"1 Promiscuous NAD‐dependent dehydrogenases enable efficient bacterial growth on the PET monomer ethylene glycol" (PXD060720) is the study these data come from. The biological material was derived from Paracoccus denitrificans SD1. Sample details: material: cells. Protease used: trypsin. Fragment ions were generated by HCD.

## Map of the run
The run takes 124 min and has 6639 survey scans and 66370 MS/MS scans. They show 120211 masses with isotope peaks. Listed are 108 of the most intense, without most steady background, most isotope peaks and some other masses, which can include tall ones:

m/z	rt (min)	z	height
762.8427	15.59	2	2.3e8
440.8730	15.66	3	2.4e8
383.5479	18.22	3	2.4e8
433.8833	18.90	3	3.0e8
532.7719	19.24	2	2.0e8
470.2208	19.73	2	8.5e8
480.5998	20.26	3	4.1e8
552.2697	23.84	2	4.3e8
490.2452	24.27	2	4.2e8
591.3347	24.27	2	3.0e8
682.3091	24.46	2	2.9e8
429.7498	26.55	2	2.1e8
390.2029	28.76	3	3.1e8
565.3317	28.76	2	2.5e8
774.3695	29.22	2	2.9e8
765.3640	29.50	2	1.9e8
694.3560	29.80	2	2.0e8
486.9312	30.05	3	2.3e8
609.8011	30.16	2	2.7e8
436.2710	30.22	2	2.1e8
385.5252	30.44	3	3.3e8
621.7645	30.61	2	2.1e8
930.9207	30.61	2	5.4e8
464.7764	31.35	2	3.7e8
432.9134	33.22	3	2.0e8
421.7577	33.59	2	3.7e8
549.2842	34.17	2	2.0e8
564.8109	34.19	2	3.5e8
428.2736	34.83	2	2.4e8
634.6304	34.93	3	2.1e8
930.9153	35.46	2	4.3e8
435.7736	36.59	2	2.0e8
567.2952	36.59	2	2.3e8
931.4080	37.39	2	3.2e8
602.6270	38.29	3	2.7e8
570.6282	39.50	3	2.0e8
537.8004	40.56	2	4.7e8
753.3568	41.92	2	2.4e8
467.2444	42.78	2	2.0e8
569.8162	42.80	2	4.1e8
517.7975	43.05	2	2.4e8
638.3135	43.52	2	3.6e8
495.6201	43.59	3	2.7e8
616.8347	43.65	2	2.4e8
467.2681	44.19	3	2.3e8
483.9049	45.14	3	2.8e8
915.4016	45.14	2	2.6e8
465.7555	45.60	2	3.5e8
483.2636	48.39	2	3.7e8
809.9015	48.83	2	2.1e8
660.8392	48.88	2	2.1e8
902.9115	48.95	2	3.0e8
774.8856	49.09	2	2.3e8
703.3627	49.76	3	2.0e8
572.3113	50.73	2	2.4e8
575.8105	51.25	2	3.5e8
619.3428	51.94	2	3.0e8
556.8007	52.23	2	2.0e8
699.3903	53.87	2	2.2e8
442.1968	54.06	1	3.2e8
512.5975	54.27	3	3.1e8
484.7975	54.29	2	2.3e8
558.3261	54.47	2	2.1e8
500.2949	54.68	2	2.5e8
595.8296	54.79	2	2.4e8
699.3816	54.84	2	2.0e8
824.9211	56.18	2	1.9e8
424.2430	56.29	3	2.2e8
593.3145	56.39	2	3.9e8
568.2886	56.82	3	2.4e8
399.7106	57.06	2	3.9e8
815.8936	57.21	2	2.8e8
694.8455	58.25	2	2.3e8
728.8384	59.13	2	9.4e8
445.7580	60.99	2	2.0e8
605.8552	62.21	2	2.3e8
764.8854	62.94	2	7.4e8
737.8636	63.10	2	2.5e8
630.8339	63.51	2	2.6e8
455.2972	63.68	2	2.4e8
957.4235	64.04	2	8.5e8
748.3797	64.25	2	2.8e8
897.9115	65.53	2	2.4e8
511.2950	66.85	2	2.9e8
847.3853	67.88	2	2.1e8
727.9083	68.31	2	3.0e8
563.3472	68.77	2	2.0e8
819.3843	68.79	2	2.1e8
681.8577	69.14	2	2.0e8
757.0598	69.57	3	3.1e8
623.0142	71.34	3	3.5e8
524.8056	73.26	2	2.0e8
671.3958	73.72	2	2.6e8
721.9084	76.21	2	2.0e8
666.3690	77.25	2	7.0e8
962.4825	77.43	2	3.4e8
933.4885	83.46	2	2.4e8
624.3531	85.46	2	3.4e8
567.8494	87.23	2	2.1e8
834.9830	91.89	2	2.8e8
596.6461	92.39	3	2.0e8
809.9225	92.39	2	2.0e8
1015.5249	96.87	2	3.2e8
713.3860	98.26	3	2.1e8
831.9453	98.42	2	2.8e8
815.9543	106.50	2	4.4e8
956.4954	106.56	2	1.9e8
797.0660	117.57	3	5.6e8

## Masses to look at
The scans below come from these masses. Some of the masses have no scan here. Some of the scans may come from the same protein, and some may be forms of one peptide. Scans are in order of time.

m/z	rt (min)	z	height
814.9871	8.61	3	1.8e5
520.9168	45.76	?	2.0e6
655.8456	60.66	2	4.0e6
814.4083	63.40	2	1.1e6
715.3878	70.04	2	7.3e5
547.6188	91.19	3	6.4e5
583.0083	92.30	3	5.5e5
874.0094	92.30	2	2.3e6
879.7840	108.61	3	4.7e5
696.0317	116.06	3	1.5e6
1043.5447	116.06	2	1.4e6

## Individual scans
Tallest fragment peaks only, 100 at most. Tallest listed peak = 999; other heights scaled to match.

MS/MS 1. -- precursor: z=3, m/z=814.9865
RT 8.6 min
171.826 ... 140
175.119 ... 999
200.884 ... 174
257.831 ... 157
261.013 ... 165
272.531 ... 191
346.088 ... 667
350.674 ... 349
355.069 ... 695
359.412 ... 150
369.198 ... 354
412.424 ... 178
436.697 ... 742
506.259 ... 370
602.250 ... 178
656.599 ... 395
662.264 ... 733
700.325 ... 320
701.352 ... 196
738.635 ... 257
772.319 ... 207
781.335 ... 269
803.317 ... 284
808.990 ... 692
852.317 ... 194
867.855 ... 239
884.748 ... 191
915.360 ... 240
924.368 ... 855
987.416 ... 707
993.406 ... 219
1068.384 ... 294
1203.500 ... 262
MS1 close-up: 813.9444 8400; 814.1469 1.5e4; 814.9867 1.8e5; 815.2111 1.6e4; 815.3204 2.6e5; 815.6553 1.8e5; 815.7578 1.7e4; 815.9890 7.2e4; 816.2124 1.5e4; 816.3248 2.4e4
Possible sequences: no confident match

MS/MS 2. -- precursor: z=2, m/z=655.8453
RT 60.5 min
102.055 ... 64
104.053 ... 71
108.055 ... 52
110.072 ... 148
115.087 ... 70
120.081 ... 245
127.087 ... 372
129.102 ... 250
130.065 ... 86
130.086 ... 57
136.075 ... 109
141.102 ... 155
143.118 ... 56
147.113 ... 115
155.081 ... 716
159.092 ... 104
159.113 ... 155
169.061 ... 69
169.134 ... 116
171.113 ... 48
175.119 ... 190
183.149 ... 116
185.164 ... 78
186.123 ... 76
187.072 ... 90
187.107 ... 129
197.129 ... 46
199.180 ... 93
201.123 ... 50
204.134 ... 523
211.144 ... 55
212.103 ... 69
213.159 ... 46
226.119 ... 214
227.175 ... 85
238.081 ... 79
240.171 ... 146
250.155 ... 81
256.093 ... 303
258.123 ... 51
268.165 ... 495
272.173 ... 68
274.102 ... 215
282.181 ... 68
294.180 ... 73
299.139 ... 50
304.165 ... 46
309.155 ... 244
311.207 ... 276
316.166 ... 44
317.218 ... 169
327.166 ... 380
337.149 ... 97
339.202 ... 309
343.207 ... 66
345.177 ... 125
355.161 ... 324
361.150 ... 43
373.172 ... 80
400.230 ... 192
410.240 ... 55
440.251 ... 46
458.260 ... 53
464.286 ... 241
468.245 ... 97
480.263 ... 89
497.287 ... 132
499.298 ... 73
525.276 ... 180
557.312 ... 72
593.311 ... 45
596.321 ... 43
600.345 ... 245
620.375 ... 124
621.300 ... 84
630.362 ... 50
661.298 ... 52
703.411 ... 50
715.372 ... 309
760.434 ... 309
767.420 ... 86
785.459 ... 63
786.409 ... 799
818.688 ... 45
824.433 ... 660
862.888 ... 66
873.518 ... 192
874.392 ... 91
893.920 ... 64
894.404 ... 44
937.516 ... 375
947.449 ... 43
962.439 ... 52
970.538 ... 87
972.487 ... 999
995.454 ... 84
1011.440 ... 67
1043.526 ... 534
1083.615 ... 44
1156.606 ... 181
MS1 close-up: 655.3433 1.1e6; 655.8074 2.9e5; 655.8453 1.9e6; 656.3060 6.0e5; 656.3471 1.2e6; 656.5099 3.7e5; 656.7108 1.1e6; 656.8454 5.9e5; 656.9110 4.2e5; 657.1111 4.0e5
Possible sequences:
1. GPLAWADTVGPAR (0.99)
From: 3-hydroxyacyl-CoA dehydrogenase (Pden_0197, A1AYG9)
Labelled peaks: 127.087 a2 | 155.081 b2 | 159.092 imm W | 175.119 y1 | 226.119 GPA internal | 240.171 a3 | 250.155 b3-H2O | 268.165 b3 | 282.181 PLA internal | 311.207 a4 | 339.202 b4 | 343.207 y3 | 373.172 DTVG internal | 400.230 y4 | 497.287 a5 | 499.298 y5 | 525.276 b5 | 596.321 b6 | 600.345 y6 | 715.372 y7 | 786.409 y8 | 972.487 y9 | 1043.526 y10 | 1156.606 y11

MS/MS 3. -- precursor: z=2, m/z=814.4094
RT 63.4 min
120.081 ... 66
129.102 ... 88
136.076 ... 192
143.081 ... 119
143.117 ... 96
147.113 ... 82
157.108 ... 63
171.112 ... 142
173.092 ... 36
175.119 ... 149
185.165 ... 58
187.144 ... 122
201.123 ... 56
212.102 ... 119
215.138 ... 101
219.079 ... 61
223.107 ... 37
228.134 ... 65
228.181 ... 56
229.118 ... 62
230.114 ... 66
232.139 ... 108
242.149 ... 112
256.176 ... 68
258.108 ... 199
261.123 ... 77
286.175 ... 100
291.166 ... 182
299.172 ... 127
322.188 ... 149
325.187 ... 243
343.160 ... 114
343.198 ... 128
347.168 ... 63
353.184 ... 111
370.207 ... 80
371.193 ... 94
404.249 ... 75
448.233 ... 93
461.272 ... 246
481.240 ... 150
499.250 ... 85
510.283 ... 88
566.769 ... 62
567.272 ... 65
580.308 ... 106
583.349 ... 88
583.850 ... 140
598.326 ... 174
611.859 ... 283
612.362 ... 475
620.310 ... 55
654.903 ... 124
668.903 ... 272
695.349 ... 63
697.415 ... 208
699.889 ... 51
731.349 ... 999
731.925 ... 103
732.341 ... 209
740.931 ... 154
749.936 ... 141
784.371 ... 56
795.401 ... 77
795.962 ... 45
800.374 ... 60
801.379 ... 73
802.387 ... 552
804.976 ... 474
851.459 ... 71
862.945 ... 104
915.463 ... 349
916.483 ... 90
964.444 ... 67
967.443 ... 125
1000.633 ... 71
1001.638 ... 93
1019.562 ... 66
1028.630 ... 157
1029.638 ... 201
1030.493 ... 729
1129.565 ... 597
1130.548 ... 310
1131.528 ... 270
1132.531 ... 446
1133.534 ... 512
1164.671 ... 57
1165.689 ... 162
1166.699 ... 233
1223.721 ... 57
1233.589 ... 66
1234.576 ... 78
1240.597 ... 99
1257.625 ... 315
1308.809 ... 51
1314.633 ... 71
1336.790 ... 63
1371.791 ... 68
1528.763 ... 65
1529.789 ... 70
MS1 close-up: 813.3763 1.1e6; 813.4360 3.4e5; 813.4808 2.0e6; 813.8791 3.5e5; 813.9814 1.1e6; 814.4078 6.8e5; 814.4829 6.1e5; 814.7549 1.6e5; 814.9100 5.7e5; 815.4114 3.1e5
Possible sequences:
1. EAGLQVDLAPGEGCIR (0.90)
From: 3-hydroxyacyl-CoA dehydrogenase (Pden_0197, A1AYG9)
Labelled peaks: 157.108 y1-H2O | 173.092 a2 | 175.119 y1 | 230.114 a3 | 242.149 AGL internal | 258.108 b3 | 299.172 GLQ internal | 343.160 QVD internal | 343.198 a4 | 353.184 b4-H2O | 370.207 AGLQ internal | 371.193 b4 | 448.233 y4 | 481.240 b5-H2O | 499.250 b5 | 580.308 b6-H2O | 620.310 y12-H2O++ | 731.349 y7 | 784.371 y8-H2O | 802.387 y8 | 915.463 y9 | 1030.493 y10 | 1129.565 y11 | 1240.597 y12-NH3 | 1257.625 y12
Probable co-eluting peptide: RVPIALTYIHGIGSK, 2+, precursor 812.98. Ions: 147.113 y1 | 256.176 b2 | 291.166 y3 | 404.249 y4 | 461.272 y5 | 598.326 y6

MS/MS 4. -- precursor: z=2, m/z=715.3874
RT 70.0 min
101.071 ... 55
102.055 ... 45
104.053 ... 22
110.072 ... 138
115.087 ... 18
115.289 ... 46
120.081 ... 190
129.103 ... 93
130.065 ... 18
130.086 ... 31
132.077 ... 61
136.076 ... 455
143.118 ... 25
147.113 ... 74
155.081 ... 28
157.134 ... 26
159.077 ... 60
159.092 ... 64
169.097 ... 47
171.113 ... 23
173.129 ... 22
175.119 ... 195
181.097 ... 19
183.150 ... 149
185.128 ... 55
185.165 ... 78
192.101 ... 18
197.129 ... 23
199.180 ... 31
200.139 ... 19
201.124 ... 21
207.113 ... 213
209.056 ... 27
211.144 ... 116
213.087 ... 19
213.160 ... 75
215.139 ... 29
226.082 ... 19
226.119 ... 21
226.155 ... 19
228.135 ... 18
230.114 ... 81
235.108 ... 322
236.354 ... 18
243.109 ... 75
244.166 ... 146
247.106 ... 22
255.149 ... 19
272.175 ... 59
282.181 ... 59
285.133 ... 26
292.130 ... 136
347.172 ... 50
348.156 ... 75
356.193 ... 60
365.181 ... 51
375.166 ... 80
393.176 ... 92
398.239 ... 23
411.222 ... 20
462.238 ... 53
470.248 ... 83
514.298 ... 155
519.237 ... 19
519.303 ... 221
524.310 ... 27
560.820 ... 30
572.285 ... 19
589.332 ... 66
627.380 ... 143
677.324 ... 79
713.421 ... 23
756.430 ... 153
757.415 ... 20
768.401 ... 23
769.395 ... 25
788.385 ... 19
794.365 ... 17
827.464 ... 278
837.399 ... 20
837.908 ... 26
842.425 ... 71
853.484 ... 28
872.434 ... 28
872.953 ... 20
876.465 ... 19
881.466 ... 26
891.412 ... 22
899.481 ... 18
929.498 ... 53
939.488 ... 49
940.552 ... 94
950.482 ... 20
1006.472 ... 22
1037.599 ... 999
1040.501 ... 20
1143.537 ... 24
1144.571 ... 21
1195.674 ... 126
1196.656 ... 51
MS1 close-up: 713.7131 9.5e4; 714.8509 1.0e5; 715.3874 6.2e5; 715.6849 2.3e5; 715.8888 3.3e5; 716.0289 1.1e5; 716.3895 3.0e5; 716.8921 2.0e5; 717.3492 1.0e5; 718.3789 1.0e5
Possible sequences:
1. YAGTPLAELPIER (0.99)
From: C4-dicarboxylate transport sensor protein DctB (Pden_4406, A1BAC6)
Labelled peaks: 102.055 imm E | 136.076 imm Y | 157.134 LA-CO internal | 159.077 GT internal | 175.119 y1 | 183.150 PL-CO internal | 185.128 LA internal | 207.113 a2 | 211.144 PL internal | 230.114 AGT internal | 235.108 b2 | 282.181 PLA internal | 292.130 b3 | 365.181 a4 | 375.166 b4-H2O | 393.176 b4 | 411.222 PLAE internal | 514.298 y4 | 519.303 y9++ | 524.310 PLAEL internal | 560.820 y10-H2O++ | 589.332 y11-H2O++ | 627.380 y5 | 756.430 y6 | 827.464 y7 | 940.552 y8 | 1037.599 y9 | 1195.674 y11

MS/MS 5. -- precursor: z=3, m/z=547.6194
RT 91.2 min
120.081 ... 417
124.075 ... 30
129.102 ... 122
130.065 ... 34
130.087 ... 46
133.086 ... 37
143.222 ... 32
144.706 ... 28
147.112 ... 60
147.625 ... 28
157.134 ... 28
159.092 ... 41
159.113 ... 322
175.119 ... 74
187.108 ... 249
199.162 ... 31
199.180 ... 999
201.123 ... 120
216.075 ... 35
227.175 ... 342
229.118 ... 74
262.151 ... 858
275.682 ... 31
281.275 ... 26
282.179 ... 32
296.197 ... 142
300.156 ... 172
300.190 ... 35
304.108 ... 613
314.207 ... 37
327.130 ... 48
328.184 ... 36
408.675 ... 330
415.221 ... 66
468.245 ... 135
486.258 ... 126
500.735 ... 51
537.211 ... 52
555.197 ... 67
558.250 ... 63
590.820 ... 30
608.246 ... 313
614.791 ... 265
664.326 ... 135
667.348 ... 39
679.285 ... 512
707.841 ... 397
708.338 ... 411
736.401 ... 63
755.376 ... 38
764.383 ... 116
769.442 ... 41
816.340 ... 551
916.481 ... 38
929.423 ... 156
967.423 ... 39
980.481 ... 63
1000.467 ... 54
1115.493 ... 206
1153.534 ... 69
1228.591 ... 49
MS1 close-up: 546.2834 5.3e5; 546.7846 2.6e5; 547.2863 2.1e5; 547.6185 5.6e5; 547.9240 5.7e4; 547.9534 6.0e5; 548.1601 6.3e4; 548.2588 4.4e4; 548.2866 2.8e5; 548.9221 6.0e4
Possible sequences:
1. ILSVLDAIHAACGDSR (0.90)
From: 3-hydroxyacyl-CoA dehydrogenase (Pden_0197, A1AYG9)
Labelled peaks: 159.113 SV-CO internal | 175.119 y1 | 187.108 SV internal | 199.180 a2 | 201.123 LS internal | 227.175 b2 | 229.118 LD internal | 262.151 y2 | 282.179 LSV-H2O internal | 296.197 b3-H2O | 300.156 LDA internal | 300.190 LSV internal | 314.207 b3 | 408.675 y8++ | 415.221 SVLD internal | 500.735 y10++ | 537.211 y5 | 558.250 y11++ | 608.246 y6 | 614.791 y12++ | 664.326 y13++ | 679.285 y7 | 707.841 y14++ | 708.338 y14++ isotope | 755.376 y15-H2O++ | 764.383 y15++ | 816.340 y8 | 929.423 y9 | 1000.467 y10 | 1115.493 y11 | 1228.591 y12

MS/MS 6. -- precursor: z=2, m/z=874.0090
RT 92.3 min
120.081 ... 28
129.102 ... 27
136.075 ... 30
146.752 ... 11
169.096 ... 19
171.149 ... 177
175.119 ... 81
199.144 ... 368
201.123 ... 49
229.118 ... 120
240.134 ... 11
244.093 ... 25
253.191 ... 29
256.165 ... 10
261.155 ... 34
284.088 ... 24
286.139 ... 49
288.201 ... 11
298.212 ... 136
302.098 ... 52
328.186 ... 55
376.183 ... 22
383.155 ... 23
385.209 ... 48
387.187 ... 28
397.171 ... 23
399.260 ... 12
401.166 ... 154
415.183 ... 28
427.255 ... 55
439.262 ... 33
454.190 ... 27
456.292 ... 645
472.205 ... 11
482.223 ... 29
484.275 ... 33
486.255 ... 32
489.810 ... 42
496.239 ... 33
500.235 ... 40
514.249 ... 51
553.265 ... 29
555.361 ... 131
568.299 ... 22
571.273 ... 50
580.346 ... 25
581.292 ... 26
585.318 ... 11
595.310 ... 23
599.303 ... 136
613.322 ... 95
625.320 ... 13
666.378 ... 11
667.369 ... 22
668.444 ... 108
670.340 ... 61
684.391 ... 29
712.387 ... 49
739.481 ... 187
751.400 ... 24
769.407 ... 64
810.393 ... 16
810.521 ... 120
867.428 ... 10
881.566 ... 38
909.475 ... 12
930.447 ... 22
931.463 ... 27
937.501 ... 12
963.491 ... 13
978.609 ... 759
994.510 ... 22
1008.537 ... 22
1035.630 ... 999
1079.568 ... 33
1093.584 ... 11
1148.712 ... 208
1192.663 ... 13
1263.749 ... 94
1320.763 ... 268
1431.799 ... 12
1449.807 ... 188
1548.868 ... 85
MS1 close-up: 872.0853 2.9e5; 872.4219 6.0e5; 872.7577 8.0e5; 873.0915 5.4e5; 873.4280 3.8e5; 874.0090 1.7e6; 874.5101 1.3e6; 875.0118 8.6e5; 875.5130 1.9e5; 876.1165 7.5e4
Possible sequences:
1. VVVEGDLGPAAALVPALR (0.99)
From: 3-hydroxyacyl-CoA dehydrogenase (Pden_0197, A1AYG9)
Labelled peaks: 169.096 PA internal | 171.149 a2 | 175.119 y1 | 199.144 b2 | 201.123 VE-CO internal | 229.118 VE internal | 240.134 PAA internal | 256.165 AAL internal | 284.088 EGD-H2O internal | 286.139 VEG internal | 288.201 y2 | 298.212 b3 | 302.098 EGD internal | 328.186 VVE internal | 385.209 VVEG internal | 399.260 a4 | 401.166 VEGD internal | 415.183 EGDL internal | 427.255 b4 | 439.262 y4-NH3 | 456.292 y4 | 484.275 b5 | 489.810 y10++ | 555.361 y5 | 581.292 b6-H2O | 599.303 b6 | 668.444 y6 | 684.391 a7 | 712.387 b7 | 739.481 y7 | 751.400 b8-H2O | 769.407 b8 | 810.521 y8 | 937.501 b10 | 978.609 y10 | 1008.537 b11 | 1035.630 y11 | 1079.568 b12 | 1148.712 y12 | 1192.663 b13 | 1263.749 y13 | 1320.763 y14 | 1431.799 y15-H2O | 1449.807 y15 | 1548.868 y16

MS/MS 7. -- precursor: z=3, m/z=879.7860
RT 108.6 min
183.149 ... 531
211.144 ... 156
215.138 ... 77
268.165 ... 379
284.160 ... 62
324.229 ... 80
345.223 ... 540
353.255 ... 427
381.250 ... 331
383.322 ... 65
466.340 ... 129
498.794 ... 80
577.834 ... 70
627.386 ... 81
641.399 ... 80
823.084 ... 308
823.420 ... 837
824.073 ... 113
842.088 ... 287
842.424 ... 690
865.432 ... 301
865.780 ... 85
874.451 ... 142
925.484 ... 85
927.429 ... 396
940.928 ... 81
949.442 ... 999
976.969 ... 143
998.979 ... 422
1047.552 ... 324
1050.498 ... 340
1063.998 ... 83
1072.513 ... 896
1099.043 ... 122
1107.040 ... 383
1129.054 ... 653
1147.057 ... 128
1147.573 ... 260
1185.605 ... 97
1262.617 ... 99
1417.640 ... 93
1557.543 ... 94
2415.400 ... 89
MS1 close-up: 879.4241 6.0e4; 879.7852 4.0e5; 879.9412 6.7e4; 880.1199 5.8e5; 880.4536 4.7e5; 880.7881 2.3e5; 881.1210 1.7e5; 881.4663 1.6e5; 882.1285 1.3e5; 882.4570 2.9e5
Possible sequences: no confident match

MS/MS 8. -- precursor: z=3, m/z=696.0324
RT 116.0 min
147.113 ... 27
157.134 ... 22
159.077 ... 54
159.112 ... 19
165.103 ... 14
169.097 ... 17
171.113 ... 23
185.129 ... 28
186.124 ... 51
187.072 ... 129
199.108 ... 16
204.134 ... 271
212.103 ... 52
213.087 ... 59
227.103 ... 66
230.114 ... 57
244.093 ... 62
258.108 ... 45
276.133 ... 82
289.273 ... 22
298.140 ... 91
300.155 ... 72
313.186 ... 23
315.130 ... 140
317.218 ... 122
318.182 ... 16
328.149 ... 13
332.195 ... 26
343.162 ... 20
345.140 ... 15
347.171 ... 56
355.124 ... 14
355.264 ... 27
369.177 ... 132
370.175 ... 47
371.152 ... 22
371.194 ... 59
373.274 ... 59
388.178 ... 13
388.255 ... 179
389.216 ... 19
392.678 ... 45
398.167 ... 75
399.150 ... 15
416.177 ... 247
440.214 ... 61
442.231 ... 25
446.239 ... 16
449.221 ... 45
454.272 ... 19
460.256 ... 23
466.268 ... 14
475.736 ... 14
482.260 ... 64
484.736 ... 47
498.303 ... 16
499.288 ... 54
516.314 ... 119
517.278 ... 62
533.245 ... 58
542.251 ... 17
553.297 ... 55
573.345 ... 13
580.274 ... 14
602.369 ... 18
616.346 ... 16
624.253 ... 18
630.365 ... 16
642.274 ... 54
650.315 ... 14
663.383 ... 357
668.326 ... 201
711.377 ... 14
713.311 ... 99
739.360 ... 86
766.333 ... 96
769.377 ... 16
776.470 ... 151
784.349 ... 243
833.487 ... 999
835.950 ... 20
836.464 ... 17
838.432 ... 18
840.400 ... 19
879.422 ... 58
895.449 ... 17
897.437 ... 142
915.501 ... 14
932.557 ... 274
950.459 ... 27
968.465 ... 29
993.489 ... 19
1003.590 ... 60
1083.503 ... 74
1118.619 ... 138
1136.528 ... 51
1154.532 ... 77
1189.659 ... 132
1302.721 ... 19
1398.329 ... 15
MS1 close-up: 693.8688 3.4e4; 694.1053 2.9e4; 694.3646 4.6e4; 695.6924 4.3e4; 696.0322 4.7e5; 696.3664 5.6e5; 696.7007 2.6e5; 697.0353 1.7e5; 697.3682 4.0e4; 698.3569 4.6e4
Possible sequences:
1. ADQTPEAALADAVGLFQALGK (0.99)
From: 3-hydroxyacyl-CoA dehydrogenase (Pden_0197, A1AYG9)
Labelled peaks: 147.113 y1 | 157.134 AL-CO internal | 159.077 a2 | 159.112 y3++ | 171.113 AV internal | 185.129 AL internal | 186.124 y2-H2O | 187.072 b2 | 199.108 TP internal | 204.134 y2 | 212.103 QT-H2O internal | 227.103 PE internal | 230.114 QT internal | 244.093 DQ internal | 258.108 ADA internal | 276.133 FQ internal | 298.140 PEA internal | 300.155 LAD internal | 313.186 QAL internal | 315.130 b3 | 317.218 y3 | 318.182 GLF internal | 328.149 TPE internal | 332.195 y6++ | 343.162 DAVG internal | 345.140 DQT internal | 347.171 FQA internal | 369.177 PEAA internal | 371.194 ALAD internal | 388.255 y4 | 389.216 LFQ internal | 398.167 b4-H2O | 399.150 b4-NH3 | 416.177 b4 | 446.239 GLFQ internal | 460.256 LFQA internal | 482.260 PEAAL internal | 499.288 y5-NH3 | 516.314 y5 | 553.297 PEAALA internal | 642.274 b6 | 663.383 y6 | 713.311 b7 | 766.333 b8-H2O | 776.470 y7 | 784.349 b8 | 833.487 y8 | 879.422 b9-H2O | 897.437 b9 | 932.557 y9 | 950.459 b10-H2O | 968.465 b10 | 1003.590 y10 | 1083.503 b11 | 1118.619 y11 | 1136.528 b12-H2O | 1154.532 b12 | 1189.659 y12

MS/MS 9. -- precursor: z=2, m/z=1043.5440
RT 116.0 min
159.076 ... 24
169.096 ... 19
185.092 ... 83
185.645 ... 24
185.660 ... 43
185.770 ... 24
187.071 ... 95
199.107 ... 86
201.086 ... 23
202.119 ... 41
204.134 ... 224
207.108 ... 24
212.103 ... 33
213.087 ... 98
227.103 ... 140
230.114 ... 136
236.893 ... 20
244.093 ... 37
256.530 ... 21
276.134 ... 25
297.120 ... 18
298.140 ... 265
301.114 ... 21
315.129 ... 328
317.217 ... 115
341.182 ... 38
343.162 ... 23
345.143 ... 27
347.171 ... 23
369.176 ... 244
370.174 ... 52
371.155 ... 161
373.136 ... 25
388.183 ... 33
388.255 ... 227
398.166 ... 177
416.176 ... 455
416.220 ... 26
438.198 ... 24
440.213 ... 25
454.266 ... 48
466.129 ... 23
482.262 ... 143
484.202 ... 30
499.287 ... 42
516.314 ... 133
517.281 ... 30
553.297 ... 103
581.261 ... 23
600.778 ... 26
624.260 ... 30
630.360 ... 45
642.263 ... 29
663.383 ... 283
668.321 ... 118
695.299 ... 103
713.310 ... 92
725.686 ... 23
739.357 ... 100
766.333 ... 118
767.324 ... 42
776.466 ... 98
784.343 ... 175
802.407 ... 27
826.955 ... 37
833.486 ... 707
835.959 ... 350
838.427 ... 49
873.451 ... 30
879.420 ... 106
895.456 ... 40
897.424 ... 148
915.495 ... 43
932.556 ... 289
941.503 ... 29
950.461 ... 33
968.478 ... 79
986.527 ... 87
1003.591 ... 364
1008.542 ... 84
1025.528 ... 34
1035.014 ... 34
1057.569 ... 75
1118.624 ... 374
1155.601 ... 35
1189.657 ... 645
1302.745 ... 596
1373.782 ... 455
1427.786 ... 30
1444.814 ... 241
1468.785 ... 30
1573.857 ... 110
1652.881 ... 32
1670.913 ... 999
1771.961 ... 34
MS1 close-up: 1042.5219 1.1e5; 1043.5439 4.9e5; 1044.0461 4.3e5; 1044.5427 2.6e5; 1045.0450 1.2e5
Same neutral mass as scan 8, at another charge and at about the same time. Shared peaks include that scan's y5, y6, y7, y8, y9, y10, y11 and y12.
Possible sequences:
1. ADQTPEAALADAVGLFQALGK (0.99)
From: 3-hydroxyacyl-CoA dehydrogenase (Pden_0197, A1AYG9)
Labelled peaks: 159.076 a2 | 187.071 b2 | 199.107 TP internal | 201.086 EA internal | 202.119 QT-CO internal | 204.134 y2 | 212.103 QT-H2O internal | 227.103 PE internal | 230.114 QT internal | 244.093 DQ internal | 276.134 FQ internal | 297.120 b3-H2O | 298.140 PEA internal | 315.129 b3 | 317.217 y3 | 343.162 DAVG internal | 345.143 DQT internal | 347.171 FQA internal | 369.176 PEAA internal | 388.183 a4 | 388.255 y4 | 398.166 b4-H2O | 416.176 b4 | 482.262 PEAAL internal | 499.287 y5-NH3 | 516.314 y5 | 553.297 PEAALA internal | 624.260 b6-H2O | 663.383 y6 | 695.299 b7-H2O | 713.310 b7 | 766.333 b8-H2O | 767.324 b8-NH3 | 776.466 y7 | 784.343 b8 | 826.955 y17-H2O++ | 833.486 y8 | 835.959 y17++ | 879.420 b9-H2O | 897.424 b9 | 932.556 y9 | 941.503 y19-H2O++ | 950.461 b10-H2O | 1003.591 y10 | 1118.624 y11 | 1189.657 y12 | 1302.745 y13 | 1373.782 y14 | 1427.786 y15-NH3 | 1444.814 y15 | 1573.857 y16 | 1670.913 y17 | 1771.961 y18

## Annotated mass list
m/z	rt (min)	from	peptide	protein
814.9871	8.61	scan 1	unlabelled	-
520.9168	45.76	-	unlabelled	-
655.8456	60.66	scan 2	GPLAWADTVGPAR	3-hydroxyacyl-CoA dehydrogenase (A1AYG9)
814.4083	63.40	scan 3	EAGLQVDLAPGEGCIR	3-hydroxyacyl-CoA dehydrogenase (A1AYG9)
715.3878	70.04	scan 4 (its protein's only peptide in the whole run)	YAGTPLAELPIER	C4-dicarboxylate transport sensor protein DctB (A1BAC6) (rests on one peptide)
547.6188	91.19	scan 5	ILSVLDAIHAACGDSR	3-hydroxyacyl-CoA dehydrogenase (A1AYG9)
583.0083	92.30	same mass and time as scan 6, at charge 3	VVVEGDLGPAAALVPALR	3-hydroxyacyl-CoA dehydrogenase (A1AYG9)
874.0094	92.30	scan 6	VVVEGDLGPAAALVPALR	3-hydroxyacyl-CoA dehydrogenase (A1AYG9)
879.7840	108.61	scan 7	unlabelled	-
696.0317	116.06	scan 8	ADQTPEAALADAVGLFQALGK	3-hydroxyacyl-CoA dehydrogenase (A1AYG9)
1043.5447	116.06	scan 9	ADQTPEAALADAVGLFQALGK	3-hydroxyacyl-CoA dehydrogenase (A1AYG9)

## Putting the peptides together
- Scans 2, 3, 5, 6, 8 and 9: 5 peptides of 3-hydroxyacyl-CoA dehydrogenase (Pden_0197, A1AYG9). These scans cover residues 308-341, 387-407 and 458-486 of its 509 residues.